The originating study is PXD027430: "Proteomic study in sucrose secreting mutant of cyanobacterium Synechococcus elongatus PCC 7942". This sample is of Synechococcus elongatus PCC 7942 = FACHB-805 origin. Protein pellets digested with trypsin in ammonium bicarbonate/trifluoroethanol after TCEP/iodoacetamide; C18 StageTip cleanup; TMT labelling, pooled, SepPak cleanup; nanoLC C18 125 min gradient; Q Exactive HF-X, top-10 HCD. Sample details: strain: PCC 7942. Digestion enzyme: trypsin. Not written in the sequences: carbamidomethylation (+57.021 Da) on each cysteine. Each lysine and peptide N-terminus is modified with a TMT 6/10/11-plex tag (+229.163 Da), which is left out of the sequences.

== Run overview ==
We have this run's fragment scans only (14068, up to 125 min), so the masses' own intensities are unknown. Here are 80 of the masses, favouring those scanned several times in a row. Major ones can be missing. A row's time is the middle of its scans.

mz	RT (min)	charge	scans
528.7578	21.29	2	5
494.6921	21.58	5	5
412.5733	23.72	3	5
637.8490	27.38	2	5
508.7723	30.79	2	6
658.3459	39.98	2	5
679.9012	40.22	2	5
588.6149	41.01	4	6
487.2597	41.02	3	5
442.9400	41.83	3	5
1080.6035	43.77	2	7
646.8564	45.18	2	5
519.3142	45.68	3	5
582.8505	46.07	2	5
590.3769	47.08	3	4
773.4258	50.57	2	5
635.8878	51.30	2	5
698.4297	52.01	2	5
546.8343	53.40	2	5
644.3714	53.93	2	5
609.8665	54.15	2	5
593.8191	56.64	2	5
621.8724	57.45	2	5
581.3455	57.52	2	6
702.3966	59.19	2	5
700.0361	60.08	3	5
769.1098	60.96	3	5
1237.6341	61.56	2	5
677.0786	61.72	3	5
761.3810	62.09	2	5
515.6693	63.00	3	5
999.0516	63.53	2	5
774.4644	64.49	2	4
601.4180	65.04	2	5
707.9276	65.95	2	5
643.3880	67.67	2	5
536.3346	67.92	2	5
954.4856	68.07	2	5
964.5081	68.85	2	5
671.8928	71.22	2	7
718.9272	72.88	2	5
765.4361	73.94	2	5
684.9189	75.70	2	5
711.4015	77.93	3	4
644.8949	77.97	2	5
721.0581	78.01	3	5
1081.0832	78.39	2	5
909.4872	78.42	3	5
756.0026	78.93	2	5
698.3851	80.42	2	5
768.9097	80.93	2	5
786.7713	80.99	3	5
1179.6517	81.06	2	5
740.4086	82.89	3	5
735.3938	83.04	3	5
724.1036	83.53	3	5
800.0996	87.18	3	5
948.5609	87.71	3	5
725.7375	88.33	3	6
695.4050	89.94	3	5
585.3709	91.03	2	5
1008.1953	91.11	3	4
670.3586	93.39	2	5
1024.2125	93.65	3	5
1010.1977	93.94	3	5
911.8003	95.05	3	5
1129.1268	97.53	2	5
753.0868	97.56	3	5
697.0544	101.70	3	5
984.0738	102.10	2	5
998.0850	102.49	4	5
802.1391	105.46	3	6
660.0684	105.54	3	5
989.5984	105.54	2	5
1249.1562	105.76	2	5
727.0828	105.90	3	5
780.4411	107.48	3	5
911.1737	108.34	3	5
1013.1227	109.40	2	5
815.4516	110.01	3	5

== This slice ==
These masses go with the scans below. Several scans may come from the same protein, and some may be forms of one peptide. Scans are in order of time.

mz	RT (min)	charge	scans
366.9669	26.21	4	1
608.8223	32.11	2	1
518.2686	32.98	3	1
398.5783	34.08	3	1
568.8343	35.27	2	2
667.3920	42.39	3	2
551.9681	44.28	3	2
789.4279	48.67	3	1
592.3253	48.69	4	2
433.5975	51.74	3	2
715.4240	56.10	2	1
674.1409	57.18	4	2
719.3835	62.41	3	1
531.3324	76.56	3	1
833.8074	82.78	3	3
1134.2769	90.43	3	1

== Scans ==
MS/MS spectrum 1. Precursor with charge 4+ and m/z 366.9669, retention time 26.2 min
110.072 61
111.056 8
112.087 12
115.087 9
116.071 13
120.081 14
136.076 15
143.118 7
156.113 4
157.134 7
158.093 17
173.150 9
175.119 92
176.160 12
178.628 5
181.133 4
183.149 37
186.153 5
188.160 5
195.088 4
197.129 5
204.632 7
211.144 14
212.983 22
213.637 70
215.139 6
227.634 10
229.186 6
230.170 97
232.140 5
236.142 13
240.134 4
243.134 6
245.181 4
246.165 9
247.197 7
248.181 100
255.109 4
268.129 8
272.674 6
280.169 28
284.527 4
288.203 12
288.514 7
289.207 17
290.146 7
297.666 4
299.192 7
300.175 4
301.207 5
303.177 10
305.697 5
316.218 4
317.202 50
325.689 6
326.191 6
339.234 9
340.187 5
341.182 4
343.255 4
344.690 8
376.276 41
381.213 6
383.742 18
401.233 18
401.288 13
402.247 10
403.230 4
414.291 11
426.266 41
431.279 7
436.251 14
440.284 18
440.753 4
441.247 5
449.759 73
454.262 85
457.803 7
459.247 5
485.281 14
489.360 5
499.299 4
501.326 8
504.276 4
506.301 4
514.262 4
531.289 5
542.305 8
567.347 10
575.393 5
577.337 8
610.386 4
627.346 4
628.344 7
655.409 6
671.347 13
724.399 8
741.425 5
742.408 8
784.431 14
Proposed peptide: SHLPLELRDR
Estimated probability: 99%
Protein: Phosphoglycerate mutase (Synpcc7942_2078, Q31LG1)
Fragment ions: 175.119 y(1)+ | 290.146 y(2)+ | 280.169 y(4)++ | 344.690 y(5)++ | 401.233 y(6)++ | 449.759 y(7)++ | 300.175 y(7)+++ | 506.301 y(8)++ | 317.202 b(1)+ | 454.262 b(2)+ | 227.634 b(2)++ | 567.347 b(3)+ | 158.093 y(1)-NH3+ | 542.305 y(4)-NH3+ | 671.347 y(5)-NH3+ | 784.431 y(6)-NH3+ | 440.753 y(7)-H2O++ | 441.247 y(7)-NH3++ | 436.251 b(2)-H2O+ | 289.207 a(1)+ | 426.266 a(2)+ | 340.187 PLE internal | 514.262 ELRD internal | 724.399 PLELRD internal | 110.072 immonium H | 112.087 immonium R-NH3 | 230.170 cleaved tag

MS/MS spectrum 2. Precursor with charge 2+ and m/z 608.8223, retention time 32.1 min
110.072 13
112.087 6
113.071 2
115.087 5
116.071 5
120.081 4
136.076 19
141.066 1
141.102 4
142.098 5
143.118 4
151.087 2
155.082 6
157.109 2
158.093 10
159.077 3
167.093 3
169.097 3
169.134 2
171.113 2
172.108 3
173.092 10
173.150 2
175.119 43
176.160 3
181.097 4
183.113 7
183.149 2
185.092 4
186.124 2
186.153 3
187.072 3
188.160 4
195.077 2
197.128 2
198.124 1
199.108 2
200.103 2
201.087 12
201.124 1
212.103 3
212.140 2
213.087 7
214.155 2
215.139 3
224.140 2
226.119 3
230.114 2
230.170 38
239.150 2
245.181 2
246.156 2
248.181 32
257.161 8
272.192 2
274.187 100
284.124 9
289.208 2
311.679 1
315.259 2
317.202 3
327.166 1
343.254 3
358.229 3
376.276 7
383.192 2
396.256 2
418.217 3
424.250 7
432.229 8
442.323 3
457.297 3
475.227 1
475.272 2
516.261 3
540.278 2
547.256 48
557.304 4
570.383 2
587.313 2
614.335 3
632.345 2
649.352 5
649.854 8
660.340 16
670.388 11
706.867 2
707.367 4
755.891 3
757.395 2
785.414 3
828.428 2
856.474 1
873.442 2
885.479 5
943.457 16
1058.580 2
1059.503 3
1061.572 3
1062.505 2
Proposed peptide: SDDIPADVR
Estimated probability: 99%
Protein: Sulfate adenylyltransferase (sat, Q31RJ2)
Fragment ions: 175.119 y(1)+ | 274.187 y(2)+ | 557.304 y(5)+ | 670.388 y(6)+ | 785.414 y(7)+ | 317.202 b(1)+ | 432.229 b(2)+ | 547.256 b(3)+ | 660.340 b(4)+ | 757.395 b(5)+ | 828.428 b(6)+ | 943.457 b(7)+ | 157.109 y(1)-H2O+ | 158.093 y(1)-NH3+ | 257.161 y(2)-NH3+ | 540.278 y(5)-NH3+ | 289.208 a(1)+ | 632.345 a(4)+ | 141.102 PA-CO internal | 159.077 AD-CO internal | 169.097 PA internal | 187.072 AD internal | 284.124 PAD internal | 383.192 PADV internal | 112.087 immonium R-NH3 | 230.170 cleaved tag

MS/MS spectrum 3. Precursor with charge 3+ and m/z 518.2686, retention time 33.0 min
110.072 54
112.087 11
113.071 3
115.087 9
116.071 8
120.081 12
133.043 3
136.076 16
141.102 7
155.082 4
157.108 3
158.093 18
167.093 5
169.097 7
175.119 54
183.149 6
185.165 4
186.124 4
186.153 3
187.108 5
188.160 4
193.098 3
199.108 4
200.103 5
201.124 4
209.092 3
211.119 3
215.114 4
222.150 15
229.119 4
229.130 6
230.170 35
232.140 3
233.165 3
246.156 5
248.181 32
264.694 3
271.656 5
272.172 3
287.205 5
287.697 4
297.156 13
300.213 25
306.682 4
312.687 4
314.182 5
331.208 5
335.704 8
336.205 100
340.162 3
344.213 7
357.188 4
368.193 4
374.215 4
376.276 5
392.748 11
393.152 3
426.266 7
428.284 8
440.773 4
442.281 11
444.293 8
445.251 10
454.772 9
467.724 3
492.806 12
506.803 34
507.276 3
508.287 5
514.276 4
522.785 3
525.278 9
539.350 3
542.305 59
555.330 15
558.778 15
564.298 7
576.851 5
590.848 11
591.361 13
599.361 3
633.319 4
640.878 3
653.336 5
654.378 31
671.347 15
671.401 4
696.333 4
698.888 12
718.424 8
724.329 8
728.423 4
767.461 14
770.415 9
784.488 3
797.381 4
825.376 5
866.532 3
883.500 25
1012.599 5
Proposed peptide: NYGCTHFIVGR
Estimated probability: 99%
Protein: Sulfate adenylyltransferase (sat, Q31RJ2)
Fragment ions: 175.119 y(1)+ | 232.140 y(2)+ | 331.208 y(3)+ | 444.293 y(4)+ | 591.361 y(5)+ | 728.423 y(6)+ | 344.213 b(1)+ | 507.276 b(2)+ | 564.298 b(3)+ | 724.329 b(4)+ | 825.376 b(5)+ | 157.108 y(1)-H2O+ | 158.093 y(1)-NH3+ | 215.114 y(2)-NH3+ | 314.182 y(3)-NH3+ | 696.333 a(4)+ | 797.381 a(5)+ | 110.072 immonium H | 112.087 immonium R-NH3 | 120.081 immonium F | 133.043 immonium C(cam) | 136.076 immonium Y | 230.170 cleaved tag
Probable co-eluting peptide: GRLDLVEPAQAR (3+, m/z 518.64): 246.156 y(2)+ | 374.215 y(3)+ | 445.251 y(4)+ | 542.305 y(5)+ | 671.347 y(6)+ | 671.401 b(4)+ | 770.415 y(7)+ | 784.488 b(5)+ | 883.500 y(8)+ | 1012.599 b(7)+

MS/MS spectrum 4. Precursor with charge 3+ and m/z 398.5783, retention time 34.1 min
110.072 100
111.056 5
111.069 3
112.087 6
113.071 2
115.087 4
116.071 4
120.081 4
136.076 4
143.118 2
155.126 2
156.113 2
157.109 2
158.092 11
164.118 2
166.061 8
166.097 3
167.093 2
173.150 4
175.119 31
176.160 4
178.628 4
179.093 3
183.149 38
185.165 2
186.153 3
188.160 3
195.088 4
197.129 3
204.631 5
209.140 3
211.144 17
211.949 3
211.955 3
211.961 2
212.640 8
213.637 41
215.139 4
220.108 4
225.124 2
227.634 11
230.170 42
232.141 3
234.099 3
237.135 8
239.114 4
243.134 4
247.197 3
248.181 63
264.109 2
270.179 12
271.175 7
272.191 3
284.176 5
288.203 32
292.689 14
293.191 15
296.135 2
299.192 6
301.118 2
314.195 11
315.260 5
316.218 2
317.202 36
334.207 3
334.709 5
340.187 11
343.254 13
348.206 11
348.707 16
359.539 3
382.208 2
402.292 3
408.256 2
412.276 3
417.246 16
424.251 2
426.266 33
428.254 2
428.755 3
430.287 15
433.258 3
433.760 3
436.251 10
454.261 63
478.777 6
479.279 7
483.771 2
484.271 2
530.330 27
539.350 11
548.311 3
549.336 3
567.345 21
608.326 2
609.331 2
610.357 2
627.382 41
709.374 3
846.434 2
Compared with scan 1, the neutral mass is about 271.13 Da lighter. Shared peaks include scan 1's b(1)+, b(2)+, b(2)++, b(3)+ and y(1)+. Shifted by that mass, divided by the ion's charge: that scan's y(7)++ to 314.195 (y(5)++ here).
Proposed peptide: SHLPLELR
Estimated probability: 99%
Protein: Phosphoglycerate mutase (Synpcc7942_2078, Q31LG1)
Fragment ions: 175.119 y(1)+ | 288.203 y(2)+ | 417.246 y(3)+ | 530.330 y(4)+ | 627.382 y(5)+ | 314.195 y(5)++ | 317.202 b(1)+ | 454.261 b(2)+ | 227.634 b(2)++ | 567.345 b(3)+ | 284.176 b(3)++ | 157.109 y(1)-H2O+ | 158.092 y(1)-NH3+ | 271.175 y(2)-NH3+ | 610.357 y(5)-NH3+ | 436.251 b(2)-H2O+ | 549.336 b(3)-H2O+ | 426.266 a(2)+ | 539.350 a(3)+ | 183.149 LP-CO internal | 211.144 LP internal | 215.139 LE-CO internal | 225.124 LE-H2O internal | 243.134 LE internal | 340.187 PLE internal | 348.206 HLP internal | 110.072 immonium H | 112.087 immonium R-NH3 | 230.170 cleaved tag

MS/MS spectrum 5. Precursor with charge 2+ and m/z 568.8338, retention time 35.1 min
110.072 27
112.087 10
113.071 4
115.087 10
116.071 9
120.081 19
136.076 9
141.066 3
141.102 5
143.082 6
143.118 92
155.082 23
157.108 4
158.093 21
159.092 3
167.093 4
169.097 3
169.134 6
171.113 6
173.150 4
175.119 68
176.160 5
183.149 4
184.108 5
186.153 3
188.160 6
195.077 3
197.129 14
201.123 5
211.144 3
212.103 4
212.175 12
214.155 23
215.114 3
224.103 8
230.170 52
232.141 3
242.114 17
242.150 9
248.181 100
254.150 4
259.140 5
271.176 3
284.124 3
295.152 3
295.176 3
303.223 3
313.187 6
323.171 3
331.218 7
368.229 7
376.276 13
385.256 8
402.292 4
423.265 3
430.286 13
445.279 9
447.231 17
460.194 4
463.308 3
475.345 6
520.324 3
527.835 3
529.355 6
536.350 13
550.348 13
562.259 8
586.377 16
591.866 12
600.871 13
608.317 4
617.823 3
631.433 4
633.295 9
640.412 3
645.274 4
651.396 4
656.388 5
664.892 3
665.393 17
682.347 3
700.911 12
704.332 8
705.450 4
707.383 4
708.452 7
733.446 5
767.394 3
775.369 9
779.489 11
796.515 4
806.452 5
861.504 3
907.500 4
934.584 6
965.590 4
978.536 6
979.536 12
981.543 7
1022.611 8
Proposed peptide: TVVGFQTR
Estimated probability: 99%
Protein: Sulfate adenylyltransferase (sat, Q31RJ2)
Fragment ions: 175.119 y(1)+ | 608.317 y(5)+ | 707.383 y(6)+ | 806.452 y(7)+ | 331.218 b(1)+ | 430.286 b(2)+ | 529.355 b(3)+ | 586.377 b(4)+ | 733.446 b(5)+ | 861.504 b(6)+ | 157.108 y(1)-H2O+ | 158.093 y(1)-NH3+ | 259.140 y(2)-NH3+ | 303.223 a(1)+ | 402.292 a(2)+ | 705.450 a(5)+ | 112.087 immonium R-NH3 | 120.081 immonium F | 230.170 cleaved tag

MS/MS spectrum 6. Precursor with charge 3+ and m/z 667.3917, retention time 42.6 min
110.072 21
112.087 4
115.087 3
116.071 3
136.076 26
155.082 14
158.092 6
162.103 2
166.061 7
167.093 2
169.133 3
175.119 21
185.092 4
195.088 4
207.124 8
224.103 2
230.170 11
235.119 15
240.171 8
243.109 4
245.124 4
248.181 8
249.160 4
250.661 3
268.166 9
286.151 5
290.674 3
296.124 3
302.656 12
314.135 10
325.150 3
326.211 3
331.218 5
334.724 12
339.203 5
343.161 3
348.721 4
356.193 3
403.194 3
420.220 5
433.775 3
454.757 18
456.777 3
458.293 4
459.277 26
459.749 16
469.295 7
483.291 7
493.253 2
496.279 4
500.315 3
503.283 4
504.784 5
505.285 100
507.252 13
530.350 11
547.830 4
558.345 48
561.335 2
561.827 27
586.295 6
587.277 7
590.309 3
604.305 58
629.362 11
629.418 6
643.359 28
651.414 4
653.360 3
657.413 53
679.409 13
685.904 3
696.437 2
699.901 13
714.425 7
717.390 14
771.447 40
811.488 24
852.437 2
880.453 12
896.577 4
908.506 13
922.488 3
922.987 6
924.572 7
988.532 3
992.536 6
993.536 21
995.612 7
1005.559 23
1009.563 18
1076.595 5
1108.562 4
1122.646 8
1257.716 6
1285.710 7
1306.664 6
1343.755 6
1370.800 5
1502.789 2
Proposed peptide: TQVVPGIAPHGGQLIQR
Estimated probability: 99%
Protein: Sulfate adenylyltransferase (sat, Q31RJ2)
Fragment ions: 175.119 y(1)+ | 714.425 y(6)+ | 771.447 y(7)+ | 908.506 y(8)+ | 454.757 y(8)++ | 1005.559 y(9)+ | 503.283 y(9)++ | 1076.595 y(10)+ | 331.218 b(1)+ | 459.277 b(2)+ | 558.345 b(3)+ | 657.413 b(4)+ | 811.488 b(6)+ | 924.572 b(7)+ | 995.612 b(8)+ | 1343.755 b(12)+ | 158.092 y(1)-NH3+ | 286.151 y(2)-NH3+ | 988.532 y(9)-NH3+ | 530.350 a(3)+ | 629.418 a(4)+ | 896.577 a(7)+ | 243.109 GGQ internal | 268.166 PGI internal | 339.203 PGIA internal | 356.193 GGQL internal | 483.291 QLIQ internal | 590.309 PHGGQL internal | 110.072 immonium H | 112.087 immonium R-NH3 | 230.170 cleaved tag
Probable co-eluting peptide: NRPVPTDLYLPSGTSR (3+, m/z 668.04): 420.220 y(4)+ | 500.315 b(2)+ | 507.252 y(5)+ | 604.305 y(6)+ | 696.437 b(4)+ | 717.390 y(7)+ | 880.453 y(8)+ | 993.536 y(9)+ | 1009.563 b(7)+ | 1108.562 y(10)+ | 1122.646 b(8)+ | 1285.710 b(9)+ | 1306.664 y(12)+ | 1502.789 y(14)+

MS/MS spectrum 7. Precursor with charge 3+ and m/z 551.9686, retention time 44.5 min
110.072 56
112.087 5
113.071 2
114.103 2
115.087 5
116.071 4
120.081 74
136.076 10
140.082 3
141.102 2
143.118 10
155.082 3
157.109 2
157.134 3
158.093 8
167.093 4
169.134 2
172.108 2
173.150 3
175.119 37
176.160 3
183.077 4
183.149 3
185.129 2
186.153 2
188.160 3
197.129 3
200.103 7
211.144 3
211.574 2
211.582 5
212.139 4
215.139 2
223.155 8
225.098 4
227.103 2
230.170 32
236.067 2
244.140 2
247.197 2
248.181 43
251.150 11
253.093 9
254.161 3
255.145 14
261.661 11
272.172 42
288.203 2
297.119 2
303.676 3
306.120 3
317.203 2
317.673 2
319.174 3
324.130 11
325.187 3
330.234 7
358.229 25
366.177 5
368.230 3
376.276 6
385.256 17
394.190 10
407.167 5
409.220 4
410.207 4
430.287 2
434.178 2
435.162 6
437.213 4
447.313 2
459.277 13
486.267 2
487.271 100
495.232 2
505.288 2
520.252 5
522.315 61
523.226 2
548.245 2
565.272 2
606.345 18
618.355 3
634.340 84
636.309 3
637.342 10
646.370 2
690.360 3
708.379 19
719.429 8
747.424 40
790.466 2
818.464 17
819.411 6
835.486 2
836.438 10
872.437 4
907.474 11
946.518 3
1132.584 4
Proposed peptide: QEFLAQADHLPR
Estimated probability: 99%
Protein: Sulfate adenylyltransferase (sat, Q31RJ2)
Fragment ions: 175.119 y(1)+ | 272.172 y(2)+ | 385.256 y(3)+ | 522.315 y(4)+ | 261.661 y(4)++ | 637.342 y(5)+ | 319.174 y(5)++ | 708.379 y(6)+ | 836.438 y(7)+ | 907.474 y(8)+ | 358.229 b(1)+ | 487.271 b(2)+ | 634.340 b(3)+ | 747.424 b(4)+ | 818.464 b(5)+ | 946.518 b(6)+ | 1132.584 b(8)+ | 157.109 y(1)-H2O+ | 158.093 y(1)-NH3+ | 254.161 y(2)-H2O+ | 255.145 y(2)-NH3+ | 368.230 y(3)-NH3+ | 505.288 y(4)-NH3+ | 819.411 y(7)-NH3+ | 410.207 y(7)-NH3++ | 330.234 a(1)+ | 459.277 a(2)+ | 606.345 a(3)+ | 719.429 a(4)+ | 790.466 a(5)+ | 157.134 LA-CO internal | 172.108 AQ-CO internal | 183.149 LP-CO internal | 185.129 LA internal | 200.103 AQ internal | 211.144 LP internal | 223.155 HL-CO internal | 225.098 DH-CO internal | 251.150 HL internal | 253.093 DH internal | 324.130 ADH internal | 366.177 DHL internal | 437.213 ADHL internal | 110.072 immonium H | 112.087 immonium R-NH3 | 120.081 immonium F | 230.170 cleaved tag

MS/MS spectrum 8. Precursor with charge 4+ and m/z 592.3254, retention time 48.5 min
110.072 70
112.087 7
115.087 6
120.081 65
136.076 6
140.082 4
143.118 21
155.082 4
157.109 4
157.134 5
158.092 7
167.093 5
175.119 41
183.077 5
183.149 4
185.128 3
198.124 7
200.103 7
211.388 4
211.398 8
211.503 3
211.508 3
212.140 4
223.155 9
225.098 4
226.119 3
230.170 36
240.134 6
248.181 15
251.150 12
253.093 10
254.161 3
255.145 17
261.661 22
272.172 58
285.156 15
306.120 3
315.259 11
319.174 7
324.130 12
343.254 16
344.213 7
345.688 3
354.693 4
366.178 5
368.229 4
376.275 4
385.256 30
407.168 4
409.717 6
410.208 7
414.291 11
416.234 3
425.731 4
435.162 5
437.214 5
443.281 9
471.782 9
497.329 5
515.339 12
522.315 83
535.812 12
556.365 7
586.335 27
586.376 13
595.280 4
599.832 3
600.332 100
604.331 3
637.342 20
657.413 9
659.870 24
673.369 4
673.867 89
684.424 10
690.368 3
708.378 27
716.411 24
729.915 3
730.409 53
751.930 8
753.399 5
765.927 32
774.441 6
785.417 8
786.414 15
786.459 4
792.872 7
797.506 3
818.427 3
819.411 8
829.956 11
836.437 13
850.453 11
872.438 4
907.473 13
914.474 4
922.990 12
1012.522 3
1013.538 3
Against scan 7, the neutral mass is about 712.39 Da heavier. Recurring here: scan 7's y(3)+, y(4)+, y(4)++, y(5)+, y(5)++, y(6)+, y(7)+ and y(8)+.
Proposed peptide: IATAAERQEFLAQADHLPR
Estimated probability: 99%
Protein: Sulfate adenylyltransferase (sat, Q31RJ2)
Fragment ions: 175.119 y(1)+ | 272.172 y(2)+ | 385.256 y(3)+ | 522.315 y(4)+ | 261.661 y(4)++ | 637.342 y(5)+ | 319.174 y(5)++ | 708.378 y(6)+ | 354.693 y(6)++ | 836.437 y(7)+ | 907.473 y(8)+ | 1012.522 y(18)++ | 343.254 b(1)+ | 414.291 b(2)+ | 515.339 b(3)+ | 586.376 b(4)+ | 657.413 b(5)+ | 786.459 b(6)+ | 471.782 b(7)++ | 535.812 b(8)++ | 600.332 b(9)++ | 673.867 b(10)++ | 730.409 b(11)++ | 765.927 b(12)++ | 829.956 b(13)++ | 922.990 b(15)++ | 157.109 y(1)-H2O+ | 158.092 y(1)-NH3+ | 254.161 y(2)-H2O+ | 255.145 y(2)-NH3+ | 368.229 y(3)-NH3+ | 690.368 y(6)-H2O+ | 345.688 y(6)-H2O++ | 818.427 y(7)-H2O+ | 819.411 y(7)-NH3+ | 409.717 y(7)-H2O++ | 410.208 y(7)-NH3++ | 497.329 b(3)-H2O+ | 914.474 b(15)-NH3++ | 315.259 a(1)+ | 157.134 LA-CO internal | 185.128 LA internal | 200.103 AQ internal | 223.155 HL-CO internal | 225.098 DH-CO internal | 251.150 HL internal | 253.093 DH internal | 324.130 ADH internal | 366.178 DHL internal | 437.214 ADHL internal | 110.072 immonium H | 112.087 immonium R-NH3 | 120.081 immonium F | 230.170 cleaved tag

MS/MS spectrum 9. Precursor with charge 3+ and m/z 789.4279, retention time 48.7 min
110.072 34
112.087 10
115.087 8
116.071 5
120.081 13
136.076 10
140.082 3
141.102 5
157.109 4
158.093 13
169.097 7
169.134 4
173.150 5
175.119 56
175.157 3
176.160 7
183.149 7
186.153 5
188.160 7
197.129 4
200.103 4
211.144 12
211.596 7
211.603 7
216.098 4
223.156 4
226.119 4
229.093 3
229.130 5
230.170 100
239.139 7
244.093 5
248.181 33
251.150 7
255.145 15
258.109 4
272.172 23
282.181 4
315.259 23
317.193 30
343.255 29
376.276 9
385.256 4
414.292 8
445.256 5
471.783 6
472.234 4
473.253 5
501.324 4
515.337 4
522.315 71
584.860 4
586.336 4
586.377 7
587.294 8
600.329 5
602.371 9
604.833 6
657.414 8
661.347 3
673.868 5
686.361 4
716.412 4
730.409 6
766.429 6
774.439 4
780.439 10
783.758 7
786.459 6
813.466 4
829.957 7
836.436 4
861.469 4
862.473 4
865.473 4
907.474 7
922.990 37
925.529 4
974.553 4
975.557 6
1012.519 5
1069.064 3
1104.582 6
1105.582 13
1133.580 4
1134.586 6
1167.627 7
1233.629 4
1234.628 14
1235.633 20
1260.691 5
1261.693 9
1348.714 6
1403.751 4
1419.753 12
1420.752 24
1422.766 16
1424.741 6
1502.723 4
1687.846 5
The same neutral mass as scan 8, at another charge and at about the same time. Shared peaks include that scan's b(15)++, y(1)+, y(2)+, y(3)+, y(4)+, y(7)+, y(8)+ and y(18)++.
Proposed peptide: IATAAERQEFLAQADHLPR
Estimated probability: 99%
Protein: Sulfate adenylyltransferase (sat, Q31RJ2)
Fragment ions: 175.119 y(1)+ | 272.172 y(2)+ | 385.256 y(3)+ | 522.315 y(4)+ | 836.436 y(7)+ | 907.474 y(8)+ | 1167.627 y(10)+ | 1424.741 y(12)+ | 1012.519 y(18)++ | 343.255 b(1)+ | 414.292 b(2)+ | 515.337 b(3)+ | 586.377 b(4)+ | 657.414 b(5)+ | 786.459 b(6)+ | 471.783 b(7)++ | 600.329 b(9)++ | 673.868 b(10)++ | 730.409 b(11)++ | 829.957 b(13)++ | 865.473 b(14)++ | 922.990 b(15)++ | 157.109 y(1)-H2O+ | 158.093 y(1)-NH3+ | 255.145 y(2)-NH3+ | 925.529 b(7)-NH3+ | 315.259 a(1)+ | 783.758 p-NH3+++ | 183.149 LP-CO internal | 200.103 AQ internal | 211.144 LP internal | 223.156 HL-CO internal | 251.150 HL internal | 258.109 QE internal | 110.072 immonium H | 112.087 immonium R-NH3 | 120.081 immonium F | 230.170 cleaved tag

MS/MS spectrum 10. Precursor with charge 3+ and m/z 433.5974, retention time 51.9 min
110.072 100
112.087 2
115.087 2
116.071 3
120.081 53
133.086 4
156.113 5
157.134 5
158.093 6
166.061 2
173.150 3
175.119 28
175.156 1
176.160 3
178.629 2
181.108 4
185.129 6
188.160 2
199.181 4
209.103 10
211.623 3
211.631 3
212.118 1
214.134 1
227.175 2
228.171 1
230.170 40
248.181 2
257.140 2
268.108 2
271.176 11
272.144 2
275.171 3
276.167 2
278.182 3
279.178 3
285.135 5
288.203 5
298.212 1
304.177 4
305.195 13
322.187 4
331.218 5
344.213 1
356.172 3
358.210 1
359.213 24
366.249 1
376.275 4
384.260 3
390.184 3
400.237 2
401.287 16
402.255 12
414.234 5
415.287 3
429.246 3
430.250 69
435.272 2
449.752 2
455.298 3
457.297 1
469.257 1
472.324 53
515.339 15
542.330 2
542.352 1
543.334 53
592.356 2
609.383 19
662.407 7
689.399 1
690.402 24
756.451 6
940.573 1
Proposed peptide: EAIFHALIR
Estimated probability: 99%
Protein: Sulfate adenylyltransferase (sat, Q31RJ2)
Fragment ions: 175.119 y(1)+ | 288.203 y(2)+ | 401.287 y(3)+ | 472.324 y(4)+ | 609.383 y(5)+ | 305.195 y(5)++ | 756.451 y(6)+ | 435.272 y(7)++ | 940.573 y(8)+ | 359.213 b(1)+ | 430.250 b(2)+ | 543.334 b(3)+ | 690.402 b(4)+ | 414.234 b(5)++ | 449.752 b(6)++ | 158.093 y(1)-NH3+ | 271.176 y(2)-NH3+ | 384.260 y(3)-NH3+ | 455.298 y(4)-NH3+ | 592.356 y(5)-NH3+ | 331.218 a(1)+ | 402.255 a(2)+ | 515.339 a(3)+ | 662.407 a(4)+ | 157.134 AI-CO internal | 181.108 HA-CO internal | 185.129 AI internal | 199.181 LI-CO internal | 209.103 HA internal | 227.175 LI internal | 257.140 FH-CO internal | 285.135 FH internal | 298.212 ALI internal | 322.187 HAL internal | 356.172 FHA internal | 469.257 AIFH internal | 110.072 immonium H | 112.087 immonium R-NH3 | 120.081 immonium F | 230.170 cleaved tag

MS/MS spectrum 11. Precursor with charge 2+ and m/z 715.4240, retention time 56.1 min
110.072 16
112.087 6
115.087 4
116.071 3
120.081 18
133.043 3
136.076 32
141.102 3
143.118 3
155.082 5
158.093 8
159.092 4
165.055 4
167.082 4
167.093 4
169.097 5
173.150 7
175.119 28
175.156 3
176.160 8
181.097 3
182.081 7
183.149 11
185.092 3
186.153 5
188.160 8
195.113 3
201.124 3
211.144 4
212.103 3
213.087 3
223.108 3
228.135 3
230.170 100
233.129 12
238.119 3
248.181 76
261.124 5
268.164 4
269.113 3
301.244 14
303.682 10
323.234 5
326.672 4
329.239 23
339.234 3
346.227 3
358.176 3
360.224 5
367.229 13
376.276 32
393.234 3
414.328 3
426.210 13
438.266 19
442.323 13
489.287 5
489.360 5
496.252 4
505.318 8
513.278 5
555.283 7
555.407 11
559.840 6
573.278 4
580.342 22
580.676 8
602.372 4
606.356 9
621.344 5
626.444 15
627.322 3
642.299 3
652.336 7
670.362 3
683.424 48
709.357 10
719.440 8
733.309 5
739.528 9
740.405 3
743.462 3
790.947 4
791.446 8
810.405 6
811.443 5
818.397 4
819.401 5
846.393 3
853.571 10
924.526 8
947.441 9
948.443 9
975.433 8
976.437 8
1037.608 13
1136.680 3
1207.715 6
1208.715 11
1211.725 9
Proposed peptide: VILAINPSAM[+15.9949]R
Estimated probability: 90%
Protein: Sulfate adenylyltransferase (sat, Q31RJ2)
Fragment ions: 175.119 y(1)+ | 329.239 b(1)+ | 442.323 b(2)+ | 555.407 b(3)+ | 626.444 b(4)+ | 739.528 b(5)+ | 853.571 b(6)+ | 158.093 y(1)-NH3+ | 513.278 y(5)-CH4SO+ | 627.322 y(6)-CH4SO+ | 740.405 y(7)-CH4SO+ | 811.443 y(8)-CH4SO+ | 924.526 y(9)-CH4SO+ | 1037.608 y(10)-CH4SO+ | 301.244 a(1)+ | 414.328 a(2)+ | 683.424 p-CH4SO++ | 112.087 immonium R-NH3 | 230.170 cleaved tag

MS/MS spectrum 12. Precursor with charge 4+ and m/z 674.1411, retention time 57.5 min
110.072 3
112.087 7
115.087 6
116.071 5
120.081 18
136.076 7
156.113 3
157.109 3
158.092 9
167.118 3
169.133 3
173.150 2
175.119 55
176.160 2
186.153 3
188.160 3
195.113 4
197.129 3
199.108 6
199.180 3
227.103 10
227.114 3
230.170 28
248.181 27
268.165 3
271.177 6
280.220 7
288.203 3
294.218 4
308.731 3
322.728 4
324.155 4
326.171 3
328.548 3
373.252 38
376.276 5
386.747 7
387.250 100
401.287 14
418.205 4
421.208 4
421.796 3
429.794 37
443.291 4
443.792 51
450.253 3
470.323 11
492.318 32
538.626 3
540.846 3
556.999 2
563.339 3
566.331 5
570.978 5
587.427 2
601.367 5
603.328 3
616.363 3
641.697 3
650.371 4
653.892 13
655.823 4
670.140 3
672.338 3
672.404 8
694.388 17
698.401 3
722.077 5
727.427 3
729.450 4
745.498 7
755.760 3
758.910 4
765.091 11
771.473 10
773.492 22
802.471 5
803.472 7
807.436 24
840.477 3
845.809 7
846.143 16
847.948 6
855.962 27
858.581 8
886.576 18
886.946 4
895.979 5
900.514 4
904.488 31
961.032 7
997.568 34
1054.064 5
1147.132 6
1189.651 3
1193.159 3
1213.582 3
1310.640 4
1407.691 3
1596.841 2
Proposed peptide: KGELPPPEFSRPEVAAELIR
Estimated probability: 99%
Protein: Sulfate adenylyltransferase (sat, Q31RJ2)
Fragment ions: 175.119 y(1)+ | 288.203 y(2)+ | 401.287 y(3)+ | 601.367 y(5)+ | 672.404 y(6)+ | 771.473 y(7)+ | 900.514 y(8)+ | 997.568 y(9)+ | 694.388 y(12)++ | 758.910 y(13)++ | 807.436 y(14)++ | 538.626 y(14)+++ | 855.962 y(15)++ | 570.978 y(15)+++ | 904.488 y(16)++ | 603.328 y(16)+++ | 961.032 y(17)++ | 1054.064 y(19)++ | 587.427 b(1)+ | 294.218 b(1)++ | 322.728 b(2)++ | 773.492 b(3)+ | 387.250 b(3)++ | 886.576 b(4)+ | 443.792 b(4)++ | 492.318 b(5)++ | 540.846 b(6)++ | 653.892 b(8)++ | 727.427 b(9)++ | 566.331 b(11)+++ | 641.697 b(13)+++ | 698.401 b(15)+++ | 722.077 b(16)+++ | 1147.132 b(17)++ | 765.091 b(17)+++ | 840.477 b(19)+++ | 157.109 y(1)-H2O+ | 158.092 y(1)-NH3+ | 271.177 y(2)-NH3+ | 1596.841 y(14)-NH3+ | 895.979 y(16)-NH3++ | 745.498 a(3)+ | 858.581 a(4)+ | 167.118 PP-CO internal | 195.113 PP internal | 199.108 PE-CO internal | 227.103 PE internal | 324.155 PPE internal | 326.171 PEV internal | 421.208 PPPE internal | 112.087 immonium R-NH3 | 120.081 immonium F | 230.170 cleaved tag

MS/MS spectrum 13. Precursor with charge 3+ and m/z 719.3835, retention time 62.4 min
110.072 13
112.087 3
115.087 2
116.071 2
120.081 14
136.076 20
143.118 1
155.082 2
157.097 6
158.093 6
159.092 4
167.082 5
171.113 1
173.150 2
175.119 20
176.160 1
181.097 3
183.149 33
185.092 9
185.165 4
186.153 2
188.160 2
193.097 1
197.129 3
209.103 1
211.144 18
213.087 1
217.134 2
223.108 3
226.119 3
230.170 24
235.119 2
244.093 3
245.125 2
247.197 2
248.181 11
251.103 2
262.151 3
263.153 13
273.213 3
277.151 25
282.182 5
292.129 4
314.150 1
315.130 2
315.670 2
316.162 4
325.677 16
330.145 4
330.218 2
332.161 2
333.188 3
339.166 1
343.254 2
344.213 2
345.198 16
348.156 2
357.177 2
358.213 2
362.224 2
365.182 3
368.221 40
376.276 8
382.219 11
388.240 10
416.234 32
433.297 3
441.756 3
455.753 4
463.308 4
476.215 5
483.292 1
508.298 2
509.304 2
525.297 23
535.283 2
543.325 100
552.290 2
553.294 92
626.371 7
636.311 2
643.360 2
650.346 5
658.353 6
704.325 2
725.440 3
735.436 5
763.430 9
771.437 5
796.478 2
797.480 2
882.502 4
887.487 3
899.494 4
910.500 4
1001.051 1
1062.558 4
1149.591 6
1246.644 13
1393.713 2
Proposed peptide: DAHPLFPSYQIDPIASR
Estimated probability: 99%
Protein: Sulfate adenylyltransferase (sat, Q31RJ2)
Fragment ions: 175.119 y(1)+ | 262.151 y(2)+ | 333.188 y(3)+ | 543.325 y(5)+ | 658.353 y(6)+ | 771.437 y(7)+ | 899.494 y(8)+ | 1062.558 y(9)+ | 1149.591 y(10)+ | 1246.644 y(11)+ | 1393.713 y(12)+ | 345.198 b(1)+ | 416.234 b(2)+ | 553.294 b(3)+ | 277.151 b(3)++ | 650.346 b(4)+ | 325.677 b(4)++ | 763.430 b(5)+ | 382.219 b(5)++ | 910.500 b(6)+ | 455.753 b(6)++ | 158.093 y(1)-NH3+ | 245.125 y(2)-NH3+ | 316.162 y(3)-NH3+ | 535.283 b(3)-H2O+ | 388.240 a(2)+ | 525.297 a(3)+ | 735.436 a(5)+ | 882.502 a(6)+ | 157.097 PS-CO internal | 167.082 PS-H2O internal | 183.149 PL-CO internal | 185.092 PS internal | 209.103 AH internal | 211.144 PL internal | 213.087 DP internal | 223.108 SY-CO internal | 235.119 HP internal | 251.103 SY internal | 282.182 PIA internal | 292.129 YQ internal | 314.150 FPS-H2O internal | 330.145 PSY-H2O internal | 332.161 FPS internal | 348.156 PSY internal | 357.177 QID internal | 358.213 PLF internal | 476.215 PSYQ internal | 704.325 PSYQID internal | 110.072 immonium H | 112.087 immonium R-NH3 | 120.081 immonium F | 136.076 immonium Y | 230.170 cleaved tag

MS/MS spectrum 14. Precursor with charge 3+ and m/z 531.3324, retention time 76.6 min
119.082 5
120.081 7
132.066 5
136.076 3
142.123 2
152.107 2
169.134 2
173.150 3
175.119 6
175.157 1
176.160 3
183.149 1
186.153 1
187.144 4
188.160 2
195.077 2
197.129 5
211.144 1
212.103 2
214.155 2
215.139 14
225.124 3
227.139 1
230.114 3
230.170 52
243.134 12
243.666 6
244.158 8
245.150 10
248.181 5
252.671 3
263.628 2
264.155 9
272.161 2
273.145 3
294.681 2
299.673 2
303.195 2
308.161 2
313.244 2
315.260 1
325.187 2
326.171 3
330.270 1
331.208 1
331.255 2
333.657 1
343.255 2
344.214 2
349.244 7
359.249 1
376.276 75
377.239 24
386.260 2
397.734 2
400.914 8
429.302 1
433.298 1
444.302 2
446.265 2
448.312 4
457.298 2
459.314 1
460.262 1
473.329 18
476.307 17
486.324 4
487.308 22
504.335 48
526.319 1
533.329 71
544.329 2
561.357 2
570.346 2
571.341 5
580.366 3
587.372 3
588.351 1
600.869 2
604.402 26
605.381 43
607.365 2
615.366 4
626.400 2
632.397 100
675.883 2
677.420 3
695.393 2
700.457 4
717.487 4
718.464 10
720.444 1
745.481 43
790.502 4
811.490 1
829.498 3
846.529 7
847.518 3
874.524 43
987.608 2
Proposed peptide: FVGVLELTQK
Estimated probability: 99%
Protein: Sulfate adenylyltransferase (sat, Q31RJ2)
Fragment ions: 376.276 y(1)+ | 504.335 y(2)+ | 252.671 y(2)++ | 605.381 y(3)+ | 303.195 y(3)++ | 718.464 y(4)+ | 377.239 b(1)+ | 476.307 b(2)+ | 533.329 b(3)+ | 632.397 b(4)+ | 745.481 b(5)+ | 874.524 b(6)+ | 987.608 b(7)+ | 359.249 y(1)-NH3+ | 486.324 y(2)-H2O+ | 487.308 y(2)-NH3+ | 244.158 y(2)-NH3++ | 587.372 y(3)-H2O+ | 588.351 y(3)-NH3+ | 294.681 y(3)-NH3++ | 700.457 y(4)-H2O+ | 829.498 y(5)-H2O+ | 349.244 a(1)+ | 448.312 a(2)+ | 604.402 a(4)+ | 717.487 a(5)+ | 846.529 a(6)+ | 187.144 LT-CO internal | 197.129 LT-H2O internal | 212.103 TQ-H2O internal | 215.139 LT internal | 225.124 LE-H2O internal | 230.114 TQ internal | 243.134 LE internal | 120.081 immonium F | 230.170 cleaved tag

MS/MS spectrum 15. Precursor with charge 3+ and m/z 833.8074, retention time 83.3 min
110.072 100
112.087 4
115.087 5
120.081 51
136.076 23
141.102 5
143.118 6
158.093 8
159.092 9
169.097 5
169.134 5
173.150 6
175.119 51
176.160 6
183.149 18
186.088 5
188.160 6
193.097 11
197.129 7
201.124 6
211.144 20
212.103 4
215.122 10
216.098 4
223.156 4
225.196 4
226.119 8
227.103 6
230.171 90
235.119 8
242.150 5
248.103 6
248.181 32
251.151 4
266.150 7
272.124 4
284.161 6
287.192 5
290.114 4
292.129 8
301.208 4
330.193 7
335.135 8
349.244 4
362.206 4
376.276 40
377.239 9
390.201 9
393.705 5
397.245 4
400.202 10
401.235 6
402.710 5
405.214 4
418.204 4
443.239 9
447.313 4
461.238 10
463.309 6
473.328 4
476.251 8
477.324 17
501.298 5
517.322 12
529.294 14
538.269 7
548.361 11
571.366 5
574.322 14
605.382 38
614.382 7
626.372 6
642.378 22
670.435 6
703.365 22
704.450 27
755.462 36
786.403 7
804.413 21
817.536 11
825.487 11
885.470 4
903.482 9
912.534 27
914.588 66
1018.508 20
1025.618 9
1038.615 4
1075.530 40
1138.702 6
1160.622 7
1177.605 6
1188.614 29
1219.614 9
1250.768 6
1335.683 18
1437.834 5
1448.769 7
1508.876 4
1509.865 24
Proposed peptide: CALETVDGLFLHPLVGATK
Estimated probability: 99%
Protein: Sulfate adenylyltransferase (sat, Q31RJ2)
Fragment ions: 376.276 y(1)+ | 477.324 y(2)+ | 548.361 y(3)+ | 605.382 y(4)+ | 704.450 y(5)+ | 817.536 y(6)+ | 914.588 y(7)+ | 390.201 b(1)+ | 461.238 b(2)+ | 574.322 b(3)+ | 703.365 b(4)+ | 804.413 b(5)+ | 903.482 b(6)+ | 1018.508 b(7)+ | 1075.530 b(8)+ | 1188.614 b(9)+ | 1335.683 b(10)+ | 1448.769 b(11)+ | 517.322 y(8)-H2O++ | 786.403 b(5)-H2O+ | 885.470 b(6)-H2O+ | 362.206 a(1)+ | 1160.622 a(9)+ | 183.149 PL-CO internal | 201.124 TV internal | 211.144 PL internal | 223.156 LH-CO internal | 235.119 HP internal | 251.151 LH internal | 272.124 VDG internal | 110.072 immonium H | 120.081 immonium F | 230.171 cleaved tag

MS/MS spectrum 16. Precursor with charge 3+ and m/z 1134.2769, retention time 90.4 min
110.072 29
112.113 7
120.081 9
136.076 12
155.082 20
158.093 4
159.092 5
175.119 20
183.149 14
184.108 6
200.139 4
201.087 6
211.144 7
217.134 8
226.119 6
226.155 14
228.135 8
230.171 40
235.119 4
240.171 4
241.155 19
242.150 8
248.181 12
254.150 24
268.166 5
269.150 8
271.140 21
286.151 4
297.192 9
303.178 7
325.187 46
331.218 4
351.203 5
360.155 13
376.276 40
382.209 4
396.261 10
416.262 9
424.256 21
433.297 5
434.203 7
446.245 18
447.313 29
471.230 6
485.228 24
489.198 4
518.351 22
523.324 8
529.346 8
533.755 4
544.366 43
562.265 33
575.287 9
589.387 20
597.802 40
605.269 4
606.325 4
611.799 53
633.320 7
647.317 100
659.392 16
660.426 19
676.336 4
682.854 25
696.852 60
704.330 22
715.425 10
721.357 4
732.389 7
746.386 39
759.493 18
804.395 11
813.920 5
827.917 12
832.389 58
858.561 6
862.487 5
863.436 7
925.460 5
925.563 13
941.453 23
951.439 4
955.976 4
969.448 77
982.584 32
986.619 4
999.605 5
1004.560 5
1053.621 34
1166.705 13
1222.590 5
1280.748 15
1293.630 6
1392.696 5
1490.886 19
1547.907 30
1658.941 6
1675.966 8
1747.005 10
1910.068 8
Proposed peptide: TDEEQHPGVAVVYAQGPINLAGPIWLLQR
Estimated probability: 99%
Protein: Sulfate adenylyltransferase (sat, Q31RJ2)
Fragment ions: 175.119 y(1)+ | 303.178 y(2)+ | 416.262 y(3)+ | 529.346 y(4)+ | 715.425 y(5)+ | 925.563 y(7)+ | 982.584 y(8)+ | 1053.621 y(9)+ | 1166.705 y(10)+ | 1280.748 y(11)+ | 1490.886 y(13)+ | 1547.907 y(14)+ | 1675.966 y(15)+ | 1747.005 y(16)+ | 1910.068 y(17)+ | 331.218 b(1)+ | 446.245 b(2)+ | 575.287 b(3)+ | 704.330 b(4)+ | 832.389 b(5)+ | 969.448 b(6)+ | 485.228 b(6)++ | 533.755 b(7)++ | 562.265 b(8)++ | 1222.590 b(9)+ | 611.799 b(9)++ | 1293.630 b(10)+ | 647.317 b(10)++ | 1392.696 b(11)+ | 696.852 b(11)++ | 746.386 b(12)++ | 827.917 b(13)++ | 863.436 b(14)++ | 955.976 b(16)++ | 158.093 y(1)-NH3+ | 286.151 y(2)-NH3+ | 1658.941 y(15)-NH3+ | 951.439 b(6)-H2O+ | 676.336 a(4)+ | 804.395 a(5)+ | 941.453 a(6)+ | 155.082 PG internal | 183.149 PI-CO internal | 200.139 IN-CO internal | 211.144 PI internal | 226.119 AGP internal | 228.135 IN internal | 235.119 HP internal | 242.150 LQ internal | 254.150 PGV internal | 268.166 GPI internal | 325.187 PIN internal | 382.209 GPIN internal | 424.256 PGVAV internal | 523.324 PGVAVV internal | 110.072 immonium H | 136.076 immonium Y | 159.092 immonium W | 230.171 cleaved tag

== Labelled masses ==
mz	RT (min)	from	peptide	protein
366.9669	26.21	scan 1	SHLPLELRDR	Phosphoglycerate mutase (Q31LG1)
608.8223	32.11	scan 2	SDDIPADVR	sat
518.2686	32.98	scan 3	NYGCTHFIVGR	sat
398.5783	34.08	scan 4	SHLPLELR	Phosphoglycerate mutase (Q31LG1)
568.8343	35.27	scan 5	TVVGFQTR	sat
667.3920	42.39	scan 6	TQVVPGIAPHGGQLIQR	sat
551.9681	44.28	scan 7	QEFLAQADHLPR	sat
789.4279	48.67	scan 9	IATAAERQEFLAQADHLPR	sat
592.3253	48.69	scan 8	IATAAERQEFLAQADHLPR	sat
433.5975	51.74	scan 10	EAIFHALIR	sat
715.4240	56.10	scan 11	VILAINPSAM[+15.9949]R	sat
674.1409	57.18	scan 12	KGELPPPEFSRPEVAAELIR	sat
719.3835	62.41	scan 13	DAHPLFPSYQIDPIASR	sat
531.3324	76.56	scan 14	FVGVLELTQK	sat
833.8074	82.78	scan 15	CALETVDGLFLHPLVGATK	sat
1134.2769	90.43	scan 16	TDEEQHPGVAVVYAQGPINLAGPIWLLQR	sat

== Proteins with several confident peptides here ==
- Scans 1 and 4: 2 peptides of Phosphoglycerate mutase (Synpcc7942_2078, Q31LG1). These scans cover residues 200-209 of its 212 residues.
- Scans 2, 3, 5, 6, 7, 8, 9, 10, 11, 12, 13, 14, 15 and 16: 13 peptides of Sulfate adenylyltransferase (sat, Q31RJ2). These scans cover residues 2-37, 114-123, 138-183, 193-200, 213-240, 257-267, 273-281, 283-293 and 365-384 of its 395 residues.